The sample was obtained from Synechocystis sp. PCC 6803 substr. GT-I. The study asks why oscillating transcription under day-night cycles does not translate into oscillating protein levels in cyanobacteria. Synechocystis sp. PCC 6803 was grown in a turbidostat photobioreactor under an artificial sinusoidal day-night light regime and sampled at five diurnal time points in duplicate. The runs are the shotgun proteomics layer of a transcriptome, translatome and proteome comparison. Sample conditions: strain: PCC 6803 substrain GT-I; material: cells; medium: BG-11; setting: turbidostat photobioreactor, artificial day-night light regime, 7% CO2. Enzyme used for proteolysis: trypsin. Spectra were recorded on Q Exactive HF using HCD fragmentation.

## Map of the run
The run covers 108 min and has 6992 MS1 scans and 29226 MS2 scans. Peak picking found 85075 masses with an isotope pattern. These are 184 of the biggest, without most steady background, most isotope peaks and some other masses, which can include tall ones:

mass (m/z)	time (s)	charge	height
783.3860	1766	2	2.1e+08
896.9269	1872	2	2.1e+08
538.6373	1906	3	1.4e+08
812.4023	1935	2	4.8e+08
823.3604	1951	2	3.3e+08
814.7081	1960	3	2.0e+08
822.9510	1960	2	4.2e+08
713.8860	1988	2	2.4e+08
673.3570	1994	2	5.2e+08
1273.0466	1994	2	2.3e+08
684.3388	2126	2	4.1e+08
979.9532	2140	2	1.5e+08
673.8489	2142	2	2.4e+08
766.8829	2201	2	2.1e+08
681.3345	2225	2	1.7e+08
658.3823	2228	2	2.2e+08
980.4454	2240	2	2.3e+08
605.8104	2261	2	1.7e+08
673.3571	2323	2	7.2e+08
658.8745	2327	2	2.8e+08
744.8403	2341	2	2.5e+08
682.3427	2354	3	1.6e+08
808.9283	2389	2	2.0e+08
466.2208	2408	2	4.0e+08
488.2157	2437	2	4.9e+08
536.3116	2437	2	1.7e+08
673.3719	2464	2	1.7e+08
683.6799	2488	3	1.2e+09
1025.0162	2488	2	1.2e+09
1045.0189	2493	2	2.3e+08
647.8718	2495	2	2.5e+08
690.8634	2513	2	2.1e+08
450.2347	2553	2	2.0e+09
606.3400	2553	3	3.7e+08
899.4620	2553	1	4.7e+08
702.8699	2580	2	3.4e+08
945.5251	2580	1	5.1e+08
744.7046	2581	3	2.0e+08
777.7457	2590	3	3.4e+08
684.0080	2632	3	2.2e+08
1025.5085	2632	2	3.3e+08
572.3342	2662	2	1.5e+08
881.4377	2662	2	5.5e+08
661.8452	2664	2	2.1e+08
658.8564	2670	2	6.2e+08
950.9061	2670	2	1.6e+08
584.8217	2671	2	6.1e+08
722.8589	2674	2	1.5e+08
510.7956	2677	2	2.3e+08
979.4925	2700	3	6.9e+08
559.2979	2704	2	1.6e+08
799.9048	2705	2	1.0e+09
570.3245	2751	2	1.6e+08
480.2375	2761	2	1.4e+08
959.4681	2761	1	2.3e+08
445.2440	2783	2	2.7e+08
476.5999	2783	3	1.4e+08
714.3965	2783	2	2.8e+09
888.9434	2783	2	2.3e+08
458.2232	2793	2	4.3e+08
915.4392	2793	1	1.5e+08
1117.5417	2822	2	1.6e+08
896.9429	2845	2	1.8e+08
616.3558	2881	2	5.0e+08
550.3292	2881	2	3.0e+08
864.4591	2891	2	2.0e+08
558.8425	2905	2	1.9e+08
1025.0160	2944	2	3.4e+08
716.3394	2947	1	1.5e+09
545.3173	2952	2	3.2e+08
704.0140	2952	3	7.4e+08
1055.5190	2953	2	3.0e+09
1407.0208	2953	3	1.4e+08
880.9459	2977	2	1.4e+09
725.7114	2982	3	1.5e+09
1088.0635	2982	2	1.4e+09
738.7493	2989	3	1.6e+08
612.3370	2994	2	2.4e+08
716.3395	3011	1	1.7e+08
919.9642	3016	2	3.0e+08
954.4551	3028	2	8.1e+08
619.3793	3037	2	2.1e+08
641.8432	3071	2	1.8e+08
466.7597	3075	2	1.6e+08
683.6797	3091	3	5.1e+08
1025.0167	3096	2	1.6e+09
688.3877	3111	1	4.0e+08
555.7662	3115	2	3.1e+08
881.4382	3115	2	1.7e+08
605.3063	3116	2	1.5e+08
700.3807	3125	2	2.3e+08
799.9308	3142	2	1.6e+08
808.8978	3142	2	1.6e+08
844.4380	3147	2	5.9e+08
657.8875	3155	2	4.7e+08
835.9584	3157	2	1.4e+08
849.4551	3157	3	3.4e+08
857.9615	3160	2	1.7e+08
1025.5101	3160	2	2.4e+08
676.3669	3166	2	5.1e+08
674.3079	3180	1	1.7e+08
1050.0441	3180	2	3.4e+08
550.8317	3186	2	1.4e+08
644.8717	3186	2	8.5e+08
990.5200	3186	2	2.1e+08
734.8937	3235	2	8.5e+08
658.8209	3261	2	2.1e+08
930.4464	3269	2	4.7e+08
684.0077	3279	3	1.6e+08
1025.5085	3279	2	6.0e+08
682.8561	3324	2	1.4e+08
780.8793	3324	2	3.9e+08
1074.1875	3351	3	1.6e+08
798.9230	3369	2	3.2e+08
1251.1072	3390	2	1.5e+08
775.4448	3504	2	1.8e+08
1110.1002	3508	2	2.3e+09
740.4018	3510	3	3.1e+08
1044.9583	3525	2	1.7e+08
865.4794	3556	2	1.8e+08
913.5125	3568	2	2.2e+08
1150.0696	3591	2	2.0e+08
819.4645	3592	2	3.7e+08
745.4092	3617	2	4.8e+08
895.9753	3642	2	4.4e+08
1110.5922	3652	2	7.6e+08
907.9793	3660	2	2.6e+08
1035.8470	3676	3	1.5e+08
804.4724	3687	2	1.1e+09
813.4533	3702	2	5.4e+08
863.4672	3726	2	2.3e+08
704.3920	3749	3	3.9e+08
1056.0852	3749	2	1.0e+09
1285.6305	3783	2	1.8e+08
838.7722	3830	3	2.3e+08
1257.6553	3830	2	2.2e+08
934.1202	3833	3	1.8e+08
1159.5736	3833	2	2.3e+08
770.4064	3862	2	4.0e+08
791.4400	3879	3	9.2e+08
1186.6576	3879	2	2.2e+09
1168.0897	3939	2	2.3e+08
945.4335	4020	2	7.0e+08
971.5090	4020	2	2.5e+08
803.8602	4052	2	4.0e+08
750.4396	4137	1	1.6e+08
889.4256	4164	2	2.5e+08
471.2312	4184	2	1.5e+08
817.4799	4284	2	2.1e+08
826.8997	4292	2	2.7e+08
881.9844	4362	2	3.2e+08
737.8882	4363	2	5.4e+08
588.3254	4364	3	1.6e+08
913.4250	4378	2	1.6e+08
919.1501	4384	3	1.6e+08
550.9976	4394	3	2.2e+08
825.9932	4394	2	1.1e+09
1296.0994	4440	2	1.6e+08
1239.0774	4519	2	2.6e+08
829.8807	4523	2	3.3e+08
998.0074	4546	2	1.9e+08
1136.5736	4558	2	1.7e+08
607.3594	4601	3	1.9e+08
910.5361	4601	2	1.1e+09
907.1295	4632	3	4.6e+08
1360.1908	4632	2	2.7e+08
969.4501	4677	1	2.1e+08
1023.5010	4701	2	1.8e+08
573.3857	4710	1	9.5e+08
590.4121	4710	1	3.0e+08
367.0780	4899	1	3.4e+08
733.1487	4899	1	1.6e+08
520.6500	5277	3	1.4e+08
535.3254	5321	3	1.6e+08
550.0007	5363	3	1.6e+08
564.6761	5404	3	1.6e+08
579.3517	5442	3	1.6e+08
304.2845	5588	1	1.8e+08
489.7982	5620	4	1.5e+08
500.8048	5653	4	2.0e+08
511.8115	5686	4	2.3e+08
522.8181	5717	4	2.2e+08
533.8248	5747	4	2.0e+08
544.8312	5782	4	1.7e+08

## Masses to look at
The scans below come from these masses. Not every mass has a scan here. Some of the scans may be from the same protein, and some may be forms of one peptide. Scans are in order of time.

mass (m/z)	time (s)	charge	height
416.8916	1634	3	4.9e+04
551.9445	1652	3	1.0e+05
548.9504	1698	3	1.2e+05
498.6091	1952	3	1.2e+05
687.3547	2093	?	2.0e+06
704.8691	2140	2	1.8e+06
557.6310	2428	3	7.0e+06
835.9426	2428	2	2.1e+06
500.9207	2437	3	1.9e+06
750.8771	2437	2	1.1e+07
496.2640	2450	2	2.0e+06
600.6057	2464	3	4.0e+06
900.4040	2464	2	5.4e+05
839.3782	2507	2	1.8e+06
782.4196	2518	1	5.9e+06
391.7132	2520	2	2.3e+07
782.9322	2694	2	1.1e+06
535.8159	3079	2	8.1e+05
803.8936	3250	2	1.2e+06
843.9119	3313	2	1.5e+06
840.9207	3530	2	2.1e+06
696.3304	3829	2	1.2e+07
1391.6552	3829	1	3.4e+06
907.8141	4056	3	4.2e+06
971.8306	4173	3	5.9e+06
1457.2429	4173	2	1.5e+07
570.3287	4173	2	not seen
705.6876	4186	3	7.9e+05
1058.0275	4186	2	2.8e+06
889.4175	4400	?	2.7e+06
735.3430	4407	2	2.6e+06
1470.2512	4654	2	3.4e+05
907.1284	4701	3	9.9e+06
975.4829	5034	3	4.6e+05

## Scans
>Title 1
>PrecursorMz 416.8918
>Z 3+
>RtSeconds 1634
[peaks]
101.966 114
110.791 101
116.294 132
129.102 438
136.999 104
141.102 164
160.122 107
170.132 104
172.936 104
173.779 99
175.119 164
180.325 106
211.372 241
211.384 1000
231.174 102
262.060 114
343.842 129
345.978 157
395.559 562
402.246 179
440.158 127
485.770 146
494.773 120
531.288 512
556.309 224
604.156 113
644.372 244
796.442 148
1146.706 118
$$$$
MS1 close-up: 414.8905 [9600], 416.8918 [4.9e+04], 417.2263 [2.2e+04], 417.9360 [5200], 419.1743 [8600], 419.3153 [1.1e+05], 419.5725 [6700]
What each peak is:
175.119 y1+ +R
402.246 y3+ +NL
531.288 y4+ +E
644.372 y5+ +L
494.773 y8++ +ESK
485.770 y8-H2O++
395.559 precursor-CH4SO+++
Interpretation: M[Oxidation]LESKLENLR (99%)
Source protein: Uncharacterized protein slr1717 (slr1717, P73846)

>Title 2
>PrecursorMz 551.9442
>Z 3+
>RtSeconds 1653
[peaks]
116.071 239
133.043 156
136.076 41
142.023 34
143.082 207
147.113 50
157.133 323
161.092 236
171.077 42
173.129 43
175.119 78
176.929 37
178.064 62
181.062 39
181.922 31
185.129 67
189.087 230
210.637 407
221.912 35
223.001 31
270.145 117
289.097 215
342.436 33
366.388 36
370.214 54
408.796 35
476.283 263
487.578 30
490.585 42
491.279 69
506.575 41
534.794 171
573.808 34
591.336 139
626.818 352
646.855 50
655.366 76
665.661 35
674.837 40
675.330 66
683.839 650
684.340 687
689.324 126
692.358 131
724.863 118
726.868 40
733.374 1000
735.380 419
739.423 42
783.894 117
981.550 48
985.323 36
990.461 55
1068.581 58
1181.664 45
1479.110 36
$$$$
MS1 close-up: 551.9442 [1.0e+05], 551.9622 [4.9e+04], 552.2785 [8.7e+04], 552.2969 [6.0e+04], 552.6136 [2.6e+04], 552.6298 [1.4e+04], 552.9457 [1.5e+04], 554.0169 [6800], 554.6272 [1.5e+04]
What each peak is:
175.119 y1+ +R
476.283 y4+ +TIS
692.358 y6+ +TD
626.818 y10++
683.839 y11++ +N
733.374 y12++ +V
783.894 y13++ +T
189.087 b2+ +ST
675.330 y6-NH3+
674.837 y11-H2O++
724.863 y12-NH3++
171.077 b2-H2O+
270.145 b3-H2O+
161.092 a2+
684.340 y11++ iso1
Interpretation: STVNFRQETDTISR (99%)
Source protein: Slr1855 protein (slr1855, P73606)

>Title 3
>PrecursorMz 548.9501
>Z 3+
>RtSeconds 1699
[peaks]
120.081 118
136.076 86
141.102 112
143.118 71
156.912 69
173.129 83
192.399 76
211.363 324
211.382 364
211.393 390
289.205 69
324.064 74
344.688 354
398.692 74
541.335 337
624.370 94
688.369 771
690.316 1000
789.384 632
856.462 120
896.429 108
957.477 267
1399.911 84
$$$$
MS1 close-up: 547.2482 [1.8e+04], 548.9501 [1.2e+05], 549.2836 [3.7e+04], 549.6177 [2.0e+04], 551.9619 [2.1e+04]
What each peak is:
690.316 y6+
789.384 y7+ +V
957.477 y9+ +PA
541.335 b5+
688.369 b6+ +M[Oxidation]
344.688 b6++
856.462 b8+ +PA
624.370 b6-CH4SO+
Interpretation: KIADLM[Oxidation]PAVGSDQQR (90%)
Source protein: Slr1855 protein (slr1855, P73606)

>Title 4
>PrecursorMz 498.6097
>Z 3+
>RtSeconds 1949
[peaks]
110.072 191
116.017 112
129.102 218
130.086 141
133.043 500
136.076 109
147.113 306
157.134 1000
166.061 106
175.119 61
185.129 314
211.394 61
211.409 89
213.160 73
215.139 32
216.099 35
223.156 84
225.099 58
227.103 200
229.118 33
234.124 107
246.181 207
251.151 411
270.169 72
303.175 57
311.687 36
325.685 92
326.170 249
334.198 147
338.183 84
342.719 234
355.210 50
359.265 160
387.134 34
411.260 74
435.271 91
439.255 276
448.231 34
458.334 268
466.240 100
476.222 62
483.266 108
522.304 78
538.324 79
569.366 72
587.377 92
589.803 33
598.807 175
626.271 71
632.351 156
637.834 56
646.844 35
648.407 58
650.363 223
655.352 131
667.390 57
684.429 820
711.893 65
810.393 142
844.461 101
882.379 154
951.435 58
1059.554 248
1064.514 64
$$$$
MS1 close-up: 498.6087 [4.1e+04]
What each peak is:
147.113 y1+ +K
246.181 y2+ +V
359.265 y3+ +L
458.334 y4+ +V
587.377 y5+ +E
684.429 y6+ +P
342.719 y6++
844.461 y7+ +C[Carbamidomethyl]
1059.554 y9+ +SQ
598.807 y10++ +H
655.352 y11++ +L
711.893 y12++ +L
185.129 b2+ +AL
435.271 b4+ +LH
522.304 b5+ +S
650.363 b6+ +Q
325.685 b6++
810.393 b7+ +C[Carbamidomethyl]
129.102 y1-H2O+
130.086 y1-NH3+
569.366 y5-H2O+
589.803 y10-H2O++
646.844 y11-NH3++
632.351 b6-H2O+
157.134 a2+
213.160 internal VL
216.099 internal SQ
223.156 internal LH-CO
225.099 internal HS
227.103 internal PE
229.118 internal EV
251.151 internal LH
326.170 internal PEV
338.183 internal LHS
387.134 internal C[Carbamidomethyl]PE
439.255 internal PEVL
466.240 internal LHSQ
538.324 internal PEVLV
110.072 imm H
133.043 imm C(cam)
Interpretation: ALLHSQC[Carbamidomethyl]PEVLVK (99%)
Source protein: Bifunctional NAD(P)H-hydrate repair enzyme Nnr (nnr, P74217)

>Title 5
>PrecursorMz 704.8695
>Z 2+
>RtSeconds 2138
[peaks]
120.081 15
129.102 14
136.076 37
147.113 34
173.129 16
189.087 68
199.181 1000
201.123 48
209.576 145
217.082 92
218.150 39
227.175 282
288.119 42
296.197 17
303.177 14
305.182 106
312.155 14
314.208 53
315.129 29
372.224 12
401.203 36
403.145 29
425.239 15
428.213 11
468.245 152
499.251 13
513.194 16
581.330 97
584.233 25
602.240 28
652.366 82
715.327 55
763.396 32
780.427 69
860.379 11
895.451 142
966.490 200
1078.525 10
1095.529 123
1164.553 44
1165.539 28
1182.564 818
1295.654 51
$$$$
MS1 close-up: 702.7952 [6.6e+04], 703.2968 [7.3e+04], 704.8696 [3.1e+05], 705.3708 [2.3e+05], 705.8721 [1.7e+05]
What each peak is:
147.113 y1+ +K
218.150 y2+ +A
305.182 y3+ +S
468.245 y4+ +Y
581.330 y5+ +L
652.366 y6+ +A
780.427 y7+ +Q
895.451 y8+ +D
966.490 y9+ +A
1095.529 y10+ +E
1182.564 y11+ +S
1295.654 y12+ +I
227.175 b2+ +II
314.208 b3+ +S
129.102 y1-H2O+
201.123 y2-NH3+
763.396 y7-NH3+
1164.553 y11-H2O+
1165.539 y11-NH3+
296.197 b3-H2O+
425.239 b4-H2O+
199.181 a2+
189.087 internal SE-CO
217.082 internal SE
288.119 internal SEA
315.129 internal ADQ
401.203 internal ISEA
403.145 internal SEAD
428.213 internal DQAL
136.076 imm Y
Interpretation: IISEADQALYSAK (99%)
Source protein: histidine kinase (sll1673, P72790)

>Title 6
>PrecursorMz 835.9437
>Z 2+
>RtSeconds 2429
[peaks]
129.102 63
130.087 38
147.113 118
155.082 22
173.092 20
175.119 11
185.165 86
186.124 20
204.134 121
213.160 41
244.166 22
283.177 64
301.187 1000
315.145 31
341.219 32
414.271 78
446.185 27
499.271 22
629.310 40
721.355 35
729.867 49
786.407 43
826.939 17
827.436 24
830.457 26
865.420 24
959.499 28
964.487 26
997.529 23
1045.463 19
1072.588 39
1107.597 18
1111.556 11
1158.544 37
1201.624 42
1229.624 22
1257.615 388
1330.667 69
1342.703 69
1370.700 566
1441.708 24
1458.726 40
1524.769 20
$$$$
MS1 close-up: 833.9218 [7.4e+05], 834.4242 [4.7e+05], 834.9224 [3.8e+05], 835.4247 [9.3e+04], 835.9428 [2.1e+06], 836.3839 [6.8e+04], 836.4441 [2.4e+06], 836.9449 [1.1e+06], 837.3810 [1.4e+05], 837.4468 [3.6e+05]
What each peak is:
147.113 y1+ +K
204.134 y2+ +G
301.187 y3+ +P
414.271 y4+ +I
830.457 y7+ +RME
959.499 y8+ +E
1072.588 y9+ +L
1201.624 y10+ +E
1330.667 y11+ +E
1458.726 y12+ +Q
729.867 y12++
786.407 y13++ +L
213.160 b2+ +VL
341.219 b3+ +Q
997.529 b8+
499.271 b8++
1257.615 b10+ +ME
629.310 b10++
1370.700 b11+ +I
1524.769 b13+ +PG
129.102 y1-H2O+
130.087 y1-NH3+
186.124 y2-H2O+
283.177 y3-H2O+
1441.708 y12-NH3+
721.355 y12-NH3++
185.165 a2+
1229.624 a10+
1342.703 a11+
826.939 precursor-H2O++
827.436 precursor-NH3++
155.082 internal PG
Interpretation: VLQEELERMEIPGK (99%)
Source protein: Nucleoid-associated protein slr1847 (slr1847, P73057)

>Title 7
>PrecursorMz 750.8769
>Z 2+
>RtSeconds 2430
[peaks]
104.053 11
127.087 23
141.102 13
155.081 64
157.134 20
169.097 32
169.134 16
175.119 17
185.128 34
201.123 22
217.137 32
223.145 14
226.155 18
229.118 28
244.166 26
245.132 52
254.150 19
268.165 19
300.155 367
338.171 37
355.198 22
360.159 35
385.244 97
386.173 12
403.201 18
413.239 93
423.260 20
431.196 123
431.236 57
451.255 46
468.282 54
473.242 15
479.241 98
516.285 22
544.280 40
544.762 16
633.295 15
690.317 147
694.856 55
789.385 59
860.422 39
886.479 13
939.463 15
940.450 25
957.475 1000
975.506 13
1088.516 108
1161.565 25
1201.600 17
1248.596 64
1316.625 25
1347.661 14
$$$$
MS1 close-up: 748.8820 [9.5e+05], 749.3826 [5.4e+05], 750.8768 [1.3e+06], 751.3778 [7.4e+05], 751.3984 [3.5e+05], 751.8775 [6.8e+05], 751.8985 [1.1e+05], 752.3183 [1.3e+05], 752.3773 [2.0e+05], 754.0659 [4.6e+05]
Against scan 3, the neutral mass is about 144.09 Da lighter. The peaks in common include that scan's y6+, y7+ and y9+. Moved by the same mass: that scan's b6+ to 544.280 (b5+ here).
What each peak is:
175.119 y1+ +R
431.236 y3+ +QQ
633.295 y5+ +SD
690.317 y6+ +G
789.385 y7+ +V
860.422 y8+ +A
957.475 y9+ +P
479.241 y9++
1088.516 y10+ +M
544.762 y10++
1201.600 y11+ +L
1316.625 y12+ +D
185.128 b2+ +IA
300.155 b3+ +D
413.239 b4+ +L
544.280 b5+ +M
939.463 y9-H2O+
940.450 y9-NH3+
157.134 a2+
385.244 a4+
516.285 a5+
141.102 internal PA-CO
169.097 internal PA
201.123 internal DL-CO
217.137 internal LM-CO
229.118 internal DL
245.132 internal LM
268.165 internal PAV
360.159 internal DLM
431.196 internal ADLM
104.053 imm M
Interpretation: IADLMPAVGSDQQR (99%)
Source protein: Slr1855 protein (slr1855, P73606)

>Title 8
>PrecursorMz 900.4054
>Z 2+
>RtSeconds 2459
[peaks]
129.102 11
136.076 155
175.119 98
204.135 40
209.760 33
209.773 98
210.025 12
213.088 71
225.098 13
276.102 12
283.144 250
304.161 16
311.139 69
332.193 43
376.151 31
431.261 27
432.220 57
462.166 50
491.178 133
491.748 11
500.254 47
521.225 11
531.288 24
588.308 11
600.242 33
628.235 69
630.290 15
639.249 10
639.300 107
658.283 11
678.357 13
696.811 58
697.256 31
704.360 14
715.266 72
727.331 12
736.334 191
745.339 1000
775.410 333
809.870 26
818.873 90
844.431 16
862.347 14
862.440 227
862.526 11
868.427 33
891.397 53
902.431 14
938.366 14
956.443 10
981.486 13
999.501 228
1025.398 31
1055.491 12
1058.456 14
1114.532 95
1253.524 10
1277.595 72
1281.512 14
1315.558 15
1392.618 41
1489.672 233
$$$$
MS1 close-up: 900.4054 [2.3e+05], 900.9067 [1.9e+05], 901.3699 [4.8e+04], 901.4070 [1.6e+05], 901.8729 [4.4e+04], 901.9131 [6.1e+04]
What each peak is:
175.119 y1+ +R
304.161 y2+ +E
432.220 y3+ +Q
531.288 y4+ +V
678.357 y5+ +F
775.410 y6+ +P
862.440 y7+ +S
999.501 y8+ +H
500.254 y8++
1114.532 y9+ +D
1277.595 y10+ +Y
639.300 y10++
1392.618 y11+ +D
696.811 y11++
1489.672 y12+ +P
745.339 y12++
818.873 y13++ +F
311.139 b2+ +YF
938.366 b7+
1025.398 b8+ +S
844.431 y7-H2O+
981.486 y8-H2O+
630.290 y10-H2O++
736.334 y12-H2O++
809.870 y13-H2O++
283.144 a2+
891.397 precursor-H2O++
213.088 internal PD
225.098 internal HS
376.151 internal PDY
491.178 internal PDYD
628.235 internal PDYDH
715.266 internal PDYDHS
136.076 imm Y
Interpretation: YFPDYDHSPFVQER (99%)
Source protein: Slr1855 protein (slr1855, P73606)

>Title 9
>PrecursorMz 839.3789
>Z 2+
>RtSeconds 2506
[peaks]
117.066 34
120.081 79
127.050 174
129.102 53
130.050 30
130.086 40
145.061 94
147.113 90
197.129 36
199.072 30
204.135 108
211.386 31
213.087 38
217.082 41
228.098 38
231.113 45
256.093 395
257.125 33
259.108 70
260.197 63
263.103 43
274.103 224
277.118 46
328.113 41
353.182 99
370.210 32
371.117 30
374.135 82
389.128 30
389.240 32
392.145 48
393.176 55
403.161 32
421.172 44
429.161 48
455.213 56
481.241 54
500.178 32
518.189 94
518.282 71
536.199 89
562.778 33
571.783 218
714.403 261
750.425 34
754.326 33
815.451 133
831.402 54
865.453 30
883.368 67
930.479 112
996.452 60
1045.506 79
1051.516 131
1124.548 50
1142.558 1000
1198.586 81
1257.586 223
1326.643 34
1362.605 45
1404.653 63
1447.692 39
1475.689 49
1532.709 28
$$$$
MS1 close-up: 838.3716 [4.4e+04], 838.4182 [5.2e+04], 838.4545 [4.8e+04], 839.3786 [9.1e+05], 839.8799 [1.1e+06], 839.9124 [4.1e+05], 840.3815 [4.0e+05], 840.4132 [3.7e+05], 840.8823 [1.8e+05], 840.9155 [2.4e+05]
What each peak is:
147.113 y1+ +K
260.197 y2+ +I
389.240 y3+ +E
518.282 y4+ +E
714.403 y6+ +PV
815.451 y7+ +T
930.479 y8+ +D
1045.506 y9+ +D
1142.558 y10+ +P
571.783 y10++
1257.586 y11+ +D
1404.653 y12+ +F
145.061 b2+ +GS
274.103 b3+ +E
421.172 b4+ +F
536.199 b5+ +D
129.102 y1-H2O+
130.086 y1-NH3+
1124.548 y10-H2O+
562.778 y10-H2O++
127.050 b2-H2O+
256.093 b3-H2O+
403.161 b4-H2O+
518.189 b5-H2O+
117.066 a2+
393.176 a4+
197.129 internal PV
199.072 internal SE-H2O
213.087 internal DP
217.082 internal SE
259.108 internal EF-H2O
263.103 internal FD
277.118 internal EF
328.113 internal DPD
374.135 internal EFD-H2O
392.145 internal EFD
429.161 internal PDDT
455.213 internal PVEE
120.081 imm F
Interpretation: GSEFDPDDTPVEEIK (99%)
Source protein: Ssr1114 protein (ssr1114, P74580)

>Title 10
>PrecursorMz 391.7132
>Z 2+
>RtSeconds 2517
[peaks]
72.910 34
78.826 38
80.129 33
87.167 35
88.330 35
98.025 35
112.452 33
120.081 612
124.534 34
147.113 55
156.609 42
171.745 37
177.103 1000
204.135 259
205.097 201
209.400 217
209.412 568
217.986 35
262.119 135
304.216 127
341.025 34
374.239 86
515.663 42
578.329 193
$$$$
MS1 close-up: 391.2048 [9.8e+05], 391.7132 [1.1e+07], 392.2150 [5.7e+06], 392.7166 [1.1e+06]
What each peak is:
147.113 y1+ +K
204.135 y2+ +G
374.239 y4+ +GL
578.329 y6+ +GF
205.097 b2+ +GF
262.119 b3+ +G
177.103 a2+
120.081 imm F
Interpretation: GFGFGLGK (99%)
Source protein: Nucleoid-associated protein slr1847 (slr1847, P73057)

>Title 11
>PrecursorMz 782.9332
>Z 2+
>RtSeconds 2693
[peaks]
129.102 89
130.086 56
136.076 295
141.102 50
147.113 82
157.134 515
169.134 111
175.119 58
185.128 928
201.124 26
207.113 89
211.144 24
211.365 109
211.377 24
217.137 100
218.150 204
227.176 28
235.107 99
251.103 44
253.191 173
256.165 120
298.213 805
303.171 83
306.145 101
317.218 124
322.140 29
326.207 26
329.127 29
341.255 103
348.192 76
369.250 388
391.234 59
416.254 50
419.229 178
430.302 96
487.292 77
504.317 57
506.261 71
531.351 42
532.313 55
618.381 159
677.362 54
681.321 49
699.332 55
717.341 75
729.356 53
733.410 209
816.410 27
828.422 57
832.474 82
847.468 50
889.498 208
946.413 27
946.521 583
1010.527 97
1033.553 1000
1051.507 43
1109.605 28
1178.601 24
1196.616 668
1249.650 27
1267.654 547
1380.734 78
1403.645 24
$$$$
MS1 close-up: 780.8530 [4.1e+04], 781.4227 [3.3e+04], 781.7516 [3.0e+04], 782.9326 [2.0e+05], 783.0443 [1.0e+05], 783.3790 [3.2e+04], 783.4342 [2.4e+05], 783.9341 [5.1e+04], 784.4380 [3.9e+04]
What each peak is:
147.113 y1+ +K
218.150 y2+ +A
317.218 y3+ +V
430.302 y4+ +L
531.351 y5+ +T
618.381 y6+ +S
733.410 y7+ +D
832.474 y8+ +V
889.498 y9+ +G
946.521 y10+ +G
1033.553 y11+ +S
1196.616 y12+ +Y
1267.654 y13+ +A
1380.734 y14+ +I
185.128 b2+ +AL
298.213 b3+ +I
369.250 b4+ +A
532.313 b5+ +Y
129.102 y1-H2O+
130.086 y1-NH3+
201.124 y2-NH3+
1178.601 y12-H2O+
1249.650 y13-H2O+
157.134 a2+
341.255 a4+
504.317 a5+
207.113 internal AY-CO
227.176 internal LI
235.107 internal AY
251.103 internal YS
322.140 internal AYS
348.192 internal IAY
136.076 imm Y
Interpretation: ALIAYSGGVDSTLVAK (99%)
Source protein: Uncharacterized protein slr1717 (slr1717, P73846)

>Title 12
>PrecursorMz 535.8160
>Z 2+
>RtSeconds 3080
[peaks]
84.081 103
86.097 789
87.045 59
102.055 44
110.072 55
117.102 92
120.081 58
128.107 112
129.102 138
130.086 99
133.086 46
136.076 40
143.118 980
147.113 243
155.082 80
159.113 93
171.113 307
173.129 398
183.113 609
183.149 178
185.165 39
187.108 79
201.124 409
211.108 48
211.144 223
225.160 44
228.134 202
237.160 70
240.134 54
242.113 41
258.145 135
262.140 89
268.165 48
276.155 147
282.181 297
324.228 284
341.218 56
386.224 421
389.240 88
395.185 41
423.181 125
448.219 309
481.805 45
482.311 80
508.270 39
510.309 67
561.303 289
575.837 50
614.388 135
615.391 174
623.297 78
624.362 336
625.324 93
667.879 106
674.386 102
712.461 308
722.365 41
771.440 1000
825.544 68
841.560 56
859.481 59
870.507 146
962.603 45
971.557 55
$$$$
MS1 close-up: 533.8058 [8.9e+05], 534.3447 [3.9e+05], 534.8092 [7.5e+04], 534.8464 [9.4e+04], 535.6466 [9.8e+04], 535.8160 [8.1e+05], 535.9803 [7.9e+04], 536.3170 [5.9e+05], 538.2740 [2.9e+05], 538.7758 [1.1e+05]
What each peak is:
147.113 y1+ +K
262.140 y2+ +D
448.219 y3+ +W
561.303 y4+ +L
674.386 y5+ +I
771.440 y6+ +P
386.224 y6++
870.507 y7+ +V
971.557 y8+ +T
201.124 b2+ +VT
129.102 y1-H2O+
130.086 y1-NH3+
183.113 b2-H2O+
282.181 b3-H2O+
173.129 a2+
183.149 internal PI-CO
211.144 internal PI
324.228 internal PIL
510.309 internal PILW
84.081 imm K-NH3
86.097 imm L/I
Interpretation: VTVPILWDK (99%)
Source protein: Slr0605 protein (slr0605, P74752)

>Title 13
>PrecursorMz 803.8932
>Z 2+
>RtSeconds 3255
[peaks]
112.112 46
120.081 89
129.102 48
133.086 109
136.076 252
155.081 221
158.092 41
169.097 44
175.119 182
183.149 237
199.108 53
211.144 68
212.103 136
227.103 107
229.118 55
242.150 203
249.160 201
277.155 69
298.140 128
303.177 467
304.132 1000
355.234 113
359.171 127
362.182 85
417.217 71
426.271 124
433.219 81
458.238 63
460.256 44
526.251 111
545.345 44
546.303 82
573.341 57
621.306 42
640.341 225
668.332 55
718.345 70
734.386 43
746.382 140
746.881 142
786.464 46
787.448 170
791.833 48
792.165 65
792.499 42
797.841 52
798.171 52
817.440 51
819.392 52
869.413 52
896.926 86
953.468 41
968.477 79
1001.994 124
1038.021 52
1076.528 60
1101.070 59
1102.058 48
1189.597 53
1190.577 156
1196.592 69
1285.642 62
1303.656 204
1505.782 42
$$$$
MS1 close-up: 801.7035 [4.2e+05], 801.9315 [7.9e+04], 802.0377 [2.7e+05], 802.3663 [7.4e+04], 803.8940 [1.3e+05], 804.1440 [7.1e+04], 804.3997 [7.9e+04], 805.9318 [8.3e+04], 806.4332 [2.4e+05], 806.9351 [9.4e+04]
What each peak is:
304.132 y3+ +PGM
417.217 y4+ +L
718.345 b6+
819.392 b7+ +T
1076.528 b10+ +SGL
1190.577 b11+ +N
1303.656 b12+ +L
199.108 b2-NH3+
1285.642 b12-H2O+
Interpretation: SKMEELTSGLNLPGM (90%)
Source protein: Nucleoid-associated protein slr1847 (slr1847, P73057)

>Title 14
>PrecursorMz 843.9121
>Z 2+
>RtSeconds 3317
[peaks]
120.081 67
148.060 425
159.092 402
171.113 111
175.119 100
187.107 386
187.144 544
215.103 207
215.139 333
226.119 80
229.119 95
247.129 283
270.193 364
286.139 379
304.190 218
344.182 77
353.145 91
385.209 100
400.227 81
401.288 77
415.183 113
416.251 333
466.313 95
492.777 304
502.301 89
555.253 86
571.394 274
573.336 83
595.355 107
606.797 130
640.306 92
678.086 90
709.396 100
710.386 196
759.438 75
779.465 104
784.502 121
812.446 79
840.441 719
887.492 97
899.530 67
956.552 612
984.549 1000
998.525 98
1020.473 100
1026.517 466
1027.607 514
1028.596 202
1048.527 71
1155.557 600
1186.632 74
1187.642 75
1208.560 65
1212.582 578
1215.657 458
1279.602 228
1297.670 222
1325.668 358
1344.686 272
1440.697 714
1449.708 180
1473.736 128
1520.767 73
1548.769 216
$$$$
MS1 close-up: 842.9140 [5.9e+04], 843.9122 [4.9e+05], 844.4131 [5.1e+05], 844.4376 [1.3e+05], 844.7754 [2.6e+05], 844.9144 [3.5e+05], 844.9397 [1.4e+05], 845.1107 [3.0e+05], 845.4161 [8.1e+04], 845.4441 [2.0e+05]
What each peak is:
148.060 y1+ +E
247.129 y2+ +V
270.193 b2+ +RI
466.313 b4+ +PV
595.355 b5+ +E
709.396 b6+ +N
840.441 b7+ +M
1026.517 b8+ +W
1155.557 b9+ +E
1212.582 b10+ +G
606.797 b10++
1325.668 b11+ +I
1440.697 b12+ +D
229.119 y2-H2O+
812.446 a7+
998.525 a8+
1297.670 a11+
286.139 internal GID
385.209 internal GIDV
415.183 internal EGID
159.092 imm W
Interpretation: RIPVENMWEGIDVE (99%)
Source protein: Ssr1114 protein (ssr1114, P74580)

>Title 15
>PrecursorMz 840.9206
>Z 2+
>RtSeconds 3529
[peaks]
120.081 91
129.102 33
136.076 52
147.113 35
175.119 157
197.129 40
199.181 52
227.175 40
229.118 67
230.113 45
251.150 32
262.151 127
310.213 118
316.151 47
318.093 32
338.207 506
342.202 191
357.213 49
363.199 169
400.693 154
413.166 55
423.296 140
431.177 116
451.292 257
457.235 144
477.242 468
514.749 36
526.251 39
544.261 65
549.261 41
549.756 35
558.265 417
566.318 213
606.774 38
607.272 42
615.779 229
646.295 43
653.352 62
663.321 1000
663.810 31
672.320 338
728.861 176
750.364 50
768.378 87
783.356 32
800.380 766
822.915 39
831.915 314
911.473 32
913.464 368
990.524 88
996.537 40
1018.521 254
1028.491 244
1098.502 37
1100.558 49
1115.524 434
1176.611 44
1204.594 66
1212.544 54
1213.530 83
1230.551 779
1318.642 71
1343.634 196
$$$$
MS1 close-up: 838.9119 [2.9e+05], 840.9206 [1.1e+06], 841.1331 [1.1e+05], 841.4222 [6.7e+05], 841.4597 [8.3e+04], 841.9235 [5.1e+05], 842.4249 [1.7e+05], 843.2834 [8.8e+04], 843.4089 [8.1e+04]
What each peak is:
175.119 y1+ +R
262.151 y2+ +S
363.199 y3+ +T
477.242 y4+ +N
663.321 y5+ +W
800.380 y6+ +H
913.464 y7+ +L
457.235 y7++
1028.491 y8+ +D
514.749 y8++
1115.524 y9+ +S
558.265 y9++
1230.551 y10+ +D
615.779 y10++
1343.634 y11+ +L
672.320 y11++
728.861 y12++ +L
338.207 b3+ +[Gln->pyro-Glu]-QLL
451.292 b4+ +L
566.318 b5+ +D
653.352 b6+ +S
768.378 b7+ +D
1018.521 b9+ +LH
1204.594 b10+ +W
1318.642 b11+ +N
646.295 y5-NH3+
783.356 y6-NH3+
1098.502 y9-NH3+
549.261 y9-H2O++
549.756 y9-NH3++
1212.544 y10-H2O+
1213.530 y10-NH3+
606.774 y10-H2O++
663.810 y11-NH3++
750.364 b7-H2O+
197.129 a2+
310.213 a3+
423.296 a4+
990.524 a9+
1176.611 a10+
831.915 precursor-H2O++
199.181 internal LL-CO
227.175 internal LL
229.118 internal LD
251.150 internal LH
316.151 internal LDS
318.093 internal DSD
342.202 internal LLD
431.177 internal LDSD
607.272 y10-H2O++ iso1
Interpretation: [Gln->pyro-Glu]-QLLLDSDLHWNTSR (99%)
Source protein: Ssr1114 protein (ssr1114, P74580)

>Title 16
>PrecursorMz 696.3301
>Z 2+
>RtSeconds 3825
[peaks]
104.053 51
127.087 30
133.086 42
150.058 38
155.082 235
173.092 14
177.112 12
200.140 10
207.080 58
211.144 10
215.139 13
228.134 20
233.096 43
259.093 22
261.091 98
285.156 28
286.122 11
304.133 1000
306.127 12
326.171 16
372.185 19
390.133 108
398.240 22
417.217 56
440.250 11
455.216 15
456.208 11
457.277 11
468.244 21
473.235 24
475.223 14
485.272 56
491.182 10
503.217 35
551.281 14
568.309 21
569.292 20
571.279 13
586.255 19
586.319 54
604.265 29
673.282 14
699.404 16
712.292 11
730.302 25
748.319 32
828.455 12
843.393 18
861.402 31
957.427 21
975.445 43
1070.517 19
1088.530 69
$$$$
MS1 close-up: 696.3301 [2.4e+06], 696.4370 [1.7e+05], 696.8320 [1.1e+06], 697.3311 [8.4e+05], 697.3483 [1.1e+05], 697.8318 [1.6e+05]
Against scan 13, the neutral mass is about 215.13 Da lighter. The peaks in common include scan 13's y3+ and y4+. Moved by the same mass: that scan's b6+ to 503.217 (b4+ here), b7+ to 604.265 (b5+ here), b10+ to 861.402 (b8+ here), b11+ to 975.445 (b9+ here), b12+ to 1088.530 (b10+ here).
What each peak is:
150.058 y1+ +M
207.080 y2+ +G
304.133 y3+ +P
417.217 y4+ +L
261.091 b2+ +ME
390.133 b3+ +E
503.217 b4+ +L
604.265 b5+ +T
748.319 b7+ +SG
861.402 b8+ +L
975.445 b9+ +N
1088.530 b10+ +L
286.122 y3-H2O+
586.255 b5-H2O+
673.282 b6-H2O+
730.302 b7-H2O+
843.393 b8-H2O+
957.427 b9-H2O+
1070.517 b10-H2O+
233.096 a2+
475.223 a4+
127.087 internal PG-CO
155.082 internal PG
200.140 internal LN-CO
211.144 internal LP
215.139 internal LT
228.134 internal LN
259.093 internal EE
285.156 internal GLN
372.185 internal SGLN
398.240 internal GLNL
104.053 imm M
Interpretation: MEELTSGLNLPGM (99%)
Source protein: Nucleoid-associated protein slr1847 (slr1847, P73057)

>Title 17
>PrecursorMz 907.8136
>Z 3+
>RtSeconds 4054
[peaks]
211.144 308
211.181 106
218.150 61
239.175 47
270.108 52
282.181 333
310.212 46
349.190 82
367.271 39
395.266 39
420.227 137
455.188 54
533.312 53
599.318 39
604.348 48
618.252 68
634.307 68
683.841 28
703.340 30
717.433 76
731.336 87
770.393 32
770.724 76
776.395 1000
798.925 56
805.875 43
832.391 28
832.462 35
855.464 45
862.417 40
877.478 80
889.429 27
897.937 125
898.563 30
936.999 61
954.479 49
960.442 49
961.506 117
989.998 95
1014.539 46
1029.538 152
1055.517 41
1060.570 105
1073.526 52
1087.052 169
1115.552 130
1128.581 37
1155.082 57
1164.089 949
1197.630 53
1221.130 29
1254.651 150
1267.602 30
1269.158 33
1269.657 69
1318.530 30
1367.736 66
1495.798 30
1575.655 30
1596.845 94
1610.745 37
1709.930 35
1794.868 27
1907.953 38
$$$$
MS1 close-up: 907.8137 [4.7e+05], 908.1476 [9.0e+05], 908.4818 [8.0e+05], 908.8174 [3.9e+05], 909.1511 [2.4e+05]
What each peak is:
218.150 y2+ +AK
349.190 y3+ +M
420.227 y4+ +A
533.312 y5+ +I
604.348 y6+ +A
717.433 y7+ +L
832.462 y8+ +D
961.506 y9+ +E
1060.570 y10+ +V
1197.630 y11+ +H
599.318 y11++
1254.651 y12+ +G
1367.736 y13+ +L
1495.798 y14+ +Q
1596.845 y15+ +T
798.925 y15++
1709.930 y16+ +I
855.464 y16++
936.999 y17++ +Y
1029.538 y19++ +GQ
1087.052 y20++ +N[Deamidated]
1115.552 y21++ +G
1164.089 y22++ +P
1269.158 y24++ +PI
282.181 b3+ +AIP
395.266 b4+ +I
1155.082 y22-H2O++
367.271 a4+
211.144 internal IP
270.108 internal PGN[Deamidated]
455.188 internal PGN[Deamidated]GQ
618.252 internal PGN[Deamidated]GQY
1269.657 y24++ iso1
Interpretation: AIPIPGN[Deamidated]GQYITQLGHVEDLAIAMAK (99%)
Source protein: UDP-glucose 4-epimerase (slr1540, P73424)

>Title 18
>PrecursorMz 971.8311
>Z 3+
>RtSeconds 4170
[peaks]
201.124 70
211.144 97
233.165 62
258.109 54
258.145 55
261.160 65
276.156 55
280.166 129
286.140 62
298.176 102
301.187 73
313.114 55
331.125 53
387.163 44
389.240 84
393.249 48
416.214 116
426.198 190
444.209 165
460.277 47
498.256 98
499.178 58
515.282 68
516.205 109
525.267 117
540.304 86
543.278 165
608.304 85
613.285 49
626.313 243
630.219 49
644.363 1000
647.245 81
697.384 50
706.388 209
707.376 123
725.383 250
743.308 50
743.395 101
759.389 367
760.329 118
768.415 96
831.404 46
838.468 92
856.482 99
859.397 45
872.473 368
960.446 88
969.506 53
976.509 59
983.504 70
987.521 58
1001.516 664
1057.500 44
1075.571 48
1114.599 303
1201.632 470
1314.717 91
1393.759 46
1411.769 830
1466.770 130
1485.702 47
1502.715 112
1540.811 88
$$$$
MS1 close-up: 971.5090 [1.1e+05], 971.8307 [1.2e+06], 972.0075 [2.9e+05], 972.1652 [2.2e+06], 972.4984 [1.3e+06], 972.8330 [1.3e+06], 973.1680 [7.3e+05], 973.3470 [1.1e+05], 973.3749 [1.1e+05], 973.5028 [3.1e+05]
What each peak is:
276.156 y2+ +EK
389.240 y3+ +L
460.277 y4+ +A
644.363 y6+ +PS
759.389 y7+ +D
872.473 y8+ +I
1001.516 y9+ +E
1114.599 y10+ +I
1201.632 y11+ +S
1314.717 y12+ +L
1411.769 y13+ +P
706.388 y13++
1540.811 y14+ +E
331.125 b4+
444.209 b5+ +L
543.278 b6+ +V
743.395 b8+ +TV
856.482 b9+ +L
987.521 b10+ +M
1502.715 b15+
258.145 y2-H2O+
983.504 y9-H2O+
1393.759 y13-H2O+
697.384 y13-H2O++
313.114 b4-H2O+
426.198 b5-H2O+
525.267 b6-H2O+
626.313 b7-H2O+
725.383 b8-H2O+
838.468 b9-H2O+
969.506 b10-H2O+
1485.702 b15-NH3+
416.214 a5+
515.282 a6+
201.124 internal VT
211.144 internal PL
258.109 internal QE
280.166 internal PLS-H2O
286.140 internal DGL
298.176 internal PLS
387.163 internal SGNQ
498.256 internal PSALE
540.304 internal PLSIE
Interpretation: SADGLVTVLMSGNQEPLSIEIDPSALEK (99%)
Source protein: Nucleoid-associated protein slr1847 (slr1847, P73057)

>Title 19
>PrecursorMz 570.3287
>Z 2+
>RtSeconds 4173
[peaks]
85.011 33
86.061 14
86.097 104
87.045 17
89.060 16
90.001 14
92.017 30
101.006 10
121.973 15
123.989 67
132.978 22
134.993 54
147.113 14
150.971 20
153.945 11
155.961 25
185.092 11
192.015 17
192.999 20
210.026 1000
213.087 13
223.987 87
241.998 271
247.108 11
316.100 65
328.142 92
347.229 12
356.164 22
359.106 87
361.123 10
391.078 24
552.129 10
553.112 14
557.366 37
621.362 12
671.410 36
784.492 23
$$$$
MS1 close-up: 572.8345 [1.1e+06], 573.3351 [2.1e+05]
What each peak is:
147.113 y1+ +K
347.229 y3+ +LS
557.366 y5+ +PI
671.410 y6+ +N
784.492 y7+ +I
356.164 b3+ +C[Pyro-carbamidomethyl]LV
86.097 imm L/I
Interpretation: C[Pyro-carbamidomethyl]LVINPILSK (40%); alternatively anything else (60%)
Source protein: histidine kinase (sll1673, P72790), if the peptide is right

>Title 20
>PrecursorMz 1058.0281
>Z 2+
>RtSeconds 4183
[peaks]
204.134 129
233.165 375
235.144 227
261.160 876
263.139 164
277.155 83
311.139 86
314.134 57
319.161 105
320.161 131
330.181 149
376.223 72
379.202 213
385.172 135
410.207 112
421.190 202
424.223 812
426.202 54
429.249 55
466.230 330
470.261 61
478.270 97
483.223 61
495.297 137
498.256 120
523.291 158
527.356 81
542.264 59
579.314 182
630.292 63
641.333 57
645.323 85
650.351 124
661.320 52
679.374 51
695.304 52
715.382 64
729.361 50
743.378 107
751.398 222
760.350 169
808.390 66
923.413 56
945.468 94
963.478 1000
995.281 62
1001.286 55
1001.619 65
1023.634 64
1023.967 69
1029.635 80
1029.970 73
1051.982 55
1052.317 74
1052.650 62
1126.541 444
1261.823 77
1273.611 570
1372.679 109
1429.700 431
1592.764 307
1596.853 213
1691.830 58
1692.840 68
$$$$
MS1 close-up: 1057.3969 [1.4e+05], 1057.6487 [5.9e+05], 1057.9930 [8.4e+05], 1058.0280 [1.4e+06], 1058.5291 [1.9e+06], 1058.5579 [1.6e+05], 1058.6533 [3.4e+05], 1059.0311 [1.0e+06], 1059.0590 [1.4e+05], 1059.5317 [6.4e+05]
What each peak is:
204.134 y2+ +GK
319.161 y3+ +D
466.230 y4+ +F
579.314 y5+ +I
650.351 y6+ +A
751.398 y7+ +T
963.478 y9+ +PD
1126.541 y10+ +Y
1273.611 y11+ +F
1372.679 y12+ +V
1429.700 y13+ +G
1592.764 y14+ +Y
1691.830 y15+ +V
261.160 b2+ +FL
424.223 b3+ +Y
523.291 b4+ +V
743.378 b6+ +YG
945.468 y9-H2O+
233.165 a2+
495.297 a4+
715.382 a6+
235.144 internal YV-CO
263.139 internal YV
277.155 internal LY
311.139 internal FY
314.134 internal PDT
320.161 internal VYG
376.223 internal LYV
385.172 internal PDTA
410.207 internal VFY
426.202 internal YVY
483.223 internal YVYG
498.256 internal PDTAI
645.323 internal PDTAIF
1692.840 y15+ iso1
Interpretation: FLYVYGVFYPDTAIFDGK (99%)
Source protein: Slr1855 protein (slr1855, P73606)

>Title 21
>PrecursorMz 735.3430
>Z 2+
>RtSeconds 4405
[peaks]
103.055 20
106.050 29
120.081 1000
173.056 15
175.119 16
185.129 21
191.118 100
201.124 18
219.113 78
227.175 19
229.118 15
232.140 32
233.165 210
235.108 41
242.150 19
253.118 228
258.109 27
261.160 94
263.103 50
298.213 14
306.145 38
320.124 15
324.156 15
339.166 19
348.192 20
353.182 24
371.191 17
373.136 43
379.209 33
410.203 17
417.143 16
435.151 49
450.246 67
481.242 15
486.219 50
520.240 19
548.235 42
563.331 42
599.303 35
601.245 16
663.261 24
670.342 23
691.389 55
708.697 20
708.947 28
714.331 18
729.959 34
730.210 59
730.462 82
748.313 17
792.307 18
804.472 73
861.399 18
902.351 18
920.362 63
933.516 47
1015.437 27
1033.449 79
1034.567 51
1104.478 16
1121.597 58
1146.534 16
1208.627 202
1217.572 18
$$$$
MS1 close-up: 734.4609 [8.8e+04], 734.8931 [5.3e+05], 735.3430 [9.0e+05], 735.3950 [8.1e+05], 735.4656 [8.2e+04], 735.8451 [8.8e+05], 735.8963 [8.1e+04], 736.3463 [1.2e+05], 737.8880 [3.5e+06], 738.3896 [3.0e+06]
What each peak is:
106.050 y1+ +S
253.118 y2+ +F
324.156 y3+ +A
173.056 b2+ +GD
320.124 b3+ +F
435.151 b4+ +D
548.235 b5+ +L
663.261 b6+ +D
792.307 b7+ +E
920.362 b8+ +Q
1033.449 b9+ +I
1146.534 b10+ +L
1217.572 b11+ +A
235.108 y2-H2O+
306.145 y3-H2O+
417.143 b4-H2O+
902.351 b8-H2O+
1015.437 b9-H2O+
520.240 a5+
185.129 internal LA
191.118 internal AF-CO
201.124 internal DL-CO
219.113 internal AF
227.175 internal IL
229.118 internal DL
242.150 internal QI
258.109 internal EQ
263.103 internal DF
298.213 internal ILA
353.182 internal EQI-H2O
371.191 internal EQI
373.136 internal DEQ
486.219 internal LDEQ
120.081 imm F
Interpretation: GDFDLDEQILAFS (99%)
Source protein: UDP-glucose 4-epimerase (slr1540, P73424)
Probably co-isolated: FLSSTELQIAFGR (2+, m/z 734.89): y1+ 175.119, y2+ 232.140, b2+ 261.160, b3+ 348.192, y3+ 379.209, y4+ 450.246, y5+ 563.331, y6+ 691.389, y7+ 804.472, y8+ 933.516, y9+ 1034.567, y10+ 1121.597, y11+ 1208.627

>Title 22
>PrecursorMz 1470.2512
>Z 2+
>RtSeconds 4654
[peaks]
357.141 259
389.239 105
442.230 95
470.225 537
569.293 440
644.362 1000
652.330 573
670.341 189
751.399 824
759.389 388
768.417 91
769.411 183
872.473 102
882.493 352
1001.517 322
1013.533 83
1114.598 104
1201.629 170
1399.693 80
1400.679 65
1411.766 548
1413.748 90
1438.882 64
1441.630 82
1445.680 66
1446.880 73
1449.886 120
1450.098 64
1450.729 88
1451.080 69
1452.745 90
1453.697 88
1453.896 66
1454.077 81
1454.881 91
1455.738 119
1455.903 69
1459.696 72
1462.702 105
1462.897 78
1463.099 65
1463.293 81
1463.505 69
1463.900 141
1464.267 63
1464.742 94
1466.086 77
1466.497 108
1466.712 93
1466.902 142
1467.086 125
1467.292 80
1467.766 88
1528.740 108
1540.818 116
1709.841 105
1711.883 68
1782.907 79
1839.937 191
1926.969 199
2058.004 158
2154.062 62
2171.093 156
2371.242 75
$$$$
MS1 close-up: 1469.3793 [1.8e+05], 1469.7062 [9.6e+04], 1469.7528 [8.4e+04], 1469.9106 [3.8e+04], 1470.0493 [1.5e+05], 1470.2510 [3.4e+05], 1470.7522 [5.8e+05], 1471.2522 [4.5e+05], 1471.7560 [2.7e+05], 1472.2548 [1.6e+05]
Against scan 18, this peptide measures about 26.02 Da heavier. The peaks in common include that scan's y6+, y7+, y8+, y9+, y10+, y11+, y13+ and y14+. Shifted by that mass: that scan's b4+ to 357.141, b5+ to 470.225, b6+ to 569.293, b8+ to 769.411, b9+ to 882.493.
What each peak is:
389.239 y3+ +LEK
644.362 y6+ +PSA
759.389 y7+ +D
872.473 y8+ +I
1001.517 y9+ +E
1114.598 y10+ +I
1201.629 y11+ +S
1411.766 y13+ +PL
1540.818 y14+ +E
1782.907 y16+ +NQ
1839.937 y17+ +G
1926.969 y18+ +S
2058.004 y19+ +M
2171.093 y20+ +L
357.141 b4+
470.225 b5+ +L
569.293 b6+ +V
670.341 b7+ +T
769.411 b8+ +V
882.493 b9+ +L
1013.533 b10+ +M
1399.693 b14+
1528.740 b15+ +E
2154.062 y20-NH3+
652.330 b7-H2O+
751.399 b8-H2O+
442.230 a5+
Interpretation: [Delta:H(2)C(2)]-SADGLVTVLMSGNQEPLSIEIDPSALEK (90%)
Source protein: Nucleoid-associated protein slr1847 (slr1847, P73057)

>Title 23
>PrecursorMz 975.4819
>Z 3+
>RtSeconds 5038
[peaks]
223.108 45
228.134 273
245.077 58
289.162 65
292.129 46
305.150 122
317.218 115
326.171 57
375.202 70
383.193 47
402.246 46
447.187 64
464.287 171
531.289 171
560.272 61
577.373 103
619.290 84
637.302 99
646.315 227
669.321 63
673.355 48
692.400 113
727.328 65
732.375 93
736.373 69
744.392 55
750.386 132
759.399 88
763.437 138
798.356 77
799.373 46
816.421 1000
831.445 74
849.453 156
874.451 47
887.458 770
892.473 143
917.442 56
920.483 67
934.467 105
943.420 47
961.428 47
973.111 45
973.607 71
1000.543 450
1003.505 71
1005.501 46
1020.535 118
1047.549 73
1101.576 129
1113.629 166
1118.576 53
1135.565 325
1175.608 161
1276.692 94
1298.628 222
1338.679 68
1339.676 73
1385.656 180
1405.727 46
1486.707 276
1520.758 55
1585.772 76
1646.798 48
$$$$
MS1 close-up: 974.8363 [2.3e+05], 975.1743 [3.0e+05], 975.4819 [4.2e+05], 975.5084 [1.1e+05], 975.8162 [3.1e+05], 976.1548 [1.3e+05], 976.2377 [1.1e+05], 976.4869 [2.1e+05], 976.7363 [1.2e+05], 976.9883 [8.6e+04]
What each peak is:
317.218 y3+ +GLK
464.287 y4+ +F
577.373 y5+ +I
692.400 y6+ +D
763.437 y7+ +A
892.473 y8+ +E
1020.535 y9+ +Q
1135.565 y10+ +D
1298.628 y11+ +Y
1385.656 y12+ +S
1486.707 y13+ +T
1585.772 y14+ +V
228.134 b2+ +IN
375.202 b3+ +F
934.467 b8+
1047.549 b9+ +I
1118.576 b10+ +A
1175.608 b11+ +G
1338.679 b12+ +Y
1003.505 y9-NH3+
917.442 b8-NH3+
292.129 internal AGY
447.187 internal PFSD
560.272 internal PFSDL
673.355 internal PFSDLI
1339.676 b12+ iso1
Interpretation: INFPFSDLIAGYVTSYDQEADIFGLK selected as M+1 (99%)
Source protein: Slr1855 protein (slr1855, P73606)

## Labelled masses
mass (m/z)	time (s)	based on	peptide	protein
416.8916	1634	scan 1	M[Oxidation]LESKLENLR	slr1717
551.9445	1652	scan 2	STVNFRQETDTISR	Slr1855 protein (P73606)
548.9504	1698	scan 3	KIADLM[Oxidation]PAVGSDQQR	Slr1855 protein (P73606)
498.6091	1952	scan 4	ALLHSQC[Carbamidomethyl]PEVLVK	nnr
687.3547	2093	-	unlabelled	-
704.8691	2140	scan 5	IISEADQALYSAK	histidine kinase (P72790)
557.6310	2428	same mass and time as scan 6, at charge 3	VLQEELERMEIPGK	slr1847
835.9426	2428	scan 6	VLQEELERMEIPGK	slr1847
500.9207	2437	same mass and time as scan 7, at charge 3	IADLMPAVGSDQQR	Slr1855 protein (P73606)
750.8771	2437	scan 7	IADLMPAVGSDQQR	Slr1855 protein (P73606)
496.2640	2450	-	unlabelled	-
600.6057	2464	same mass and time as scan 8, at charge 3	YFPDYDHSPFVQER	Slr1855 protein (P73606)
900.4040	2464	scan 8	YFPDYDHSPFVQER	Slr1855 protein (P73606)
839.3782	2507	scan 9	GSEFDPDDTPVEEIK	Ssr1114 protein (P74580)
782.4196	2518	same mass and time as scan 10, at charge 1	GFGFGLGK	slr1847
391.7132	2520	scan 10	GFGFGLGK	slr1847
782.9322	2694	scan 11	ALIAYSGGVDSTLVAK	slr1717
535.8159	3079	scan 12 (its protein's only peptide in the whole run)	VTVPILWDK	Slr0605 protein (P74752) (rests on one peptide)
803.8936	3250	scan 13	SKMEELTSGLNLPGM	slr1847
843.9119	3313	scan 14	RIPVENMWEGIDVE	Ssr1114 protein (P74580)
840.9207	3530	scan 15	[Gln->pyro-Glu]-QLLLDSDLHWNTSR	Ssr1114 protein (P74580)
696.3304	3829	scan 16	MEELTSGLNLPGM	slr1847
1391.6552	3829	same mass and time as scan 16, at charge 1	MEELTSGLNLPGM	slr1847
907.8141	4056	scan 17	AIPIPGN[Deamidated]GQYITQLGHVEDLAIAMAK	UDP-glucose 4-epimerase (P73424)
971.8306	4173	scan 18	SADGLVTVLMSGNQEPLSIEIDPSALEK	slr1847
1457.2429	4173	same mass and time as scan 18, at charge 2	SADGLVTVLMSGNQEPLSIEIDPSALEK	slr1847
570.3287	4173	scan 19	C[Pyro-carbamidomethyl]LVINPILSK (only a guess)	histidine kinase (P72790), if the peptide is right
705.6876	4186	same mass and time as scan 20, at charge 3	FLYVYGVFYPDTAIFDGK	Slr1855 protein (P73606)
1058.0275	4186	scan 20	FLYVYGVFYPDTAIFDGK	Slr1855 protein (P73606)
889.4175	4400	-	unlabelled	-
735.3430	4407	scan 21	GDFDLDEQILAFS	UDP-glucose 4-epimerase (P73424)
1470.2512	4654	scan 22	[Delta:H(2)C(2)]-SADGLVTVLMSGNQEPLSIEIDPSALEK	slr1847
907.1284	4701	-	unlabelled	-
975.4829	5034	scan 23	INFPFSDLIAGYVTSYDQEADIFGLK selected as M+1	Slr1855 protein (P73606)

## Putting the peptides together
- Scans 1 and 11: 2 peptides of Uncharacterized protein slr1717 (slr1717, P73846). These scans cover residues 1-10 and 19-34 of its 268 residues.
- Scans 2, 3, 7, 8, 20 and 23: 6 peptides of Slr1855 protein (slr1855, P73606). These scans cover residues 5-30, 73-90, 147-160, 340-353 and 401-415 of its 607 residues.
- Scans 6, 10, 13, 16, 18 and 22: 5 peptides of Nucleoid-associated protein slr1847 (slr1847, P73057). These scans cover residues 6-13, 33-74 and 100-114 of its 114 residues.
- Scans 9, 14 and 15: 3 peptides of Ssr1114 protein (ssr1114, P74580). These scans cover residues 16-29, 44-58 and 73-86 of its 86 residues.
- Scans 17 and 21: 2 peptides of UDP-glucose 4-epimerase (slr1540, P73424). These scans cover residues 168-193 and 299-311 of its 311 residues.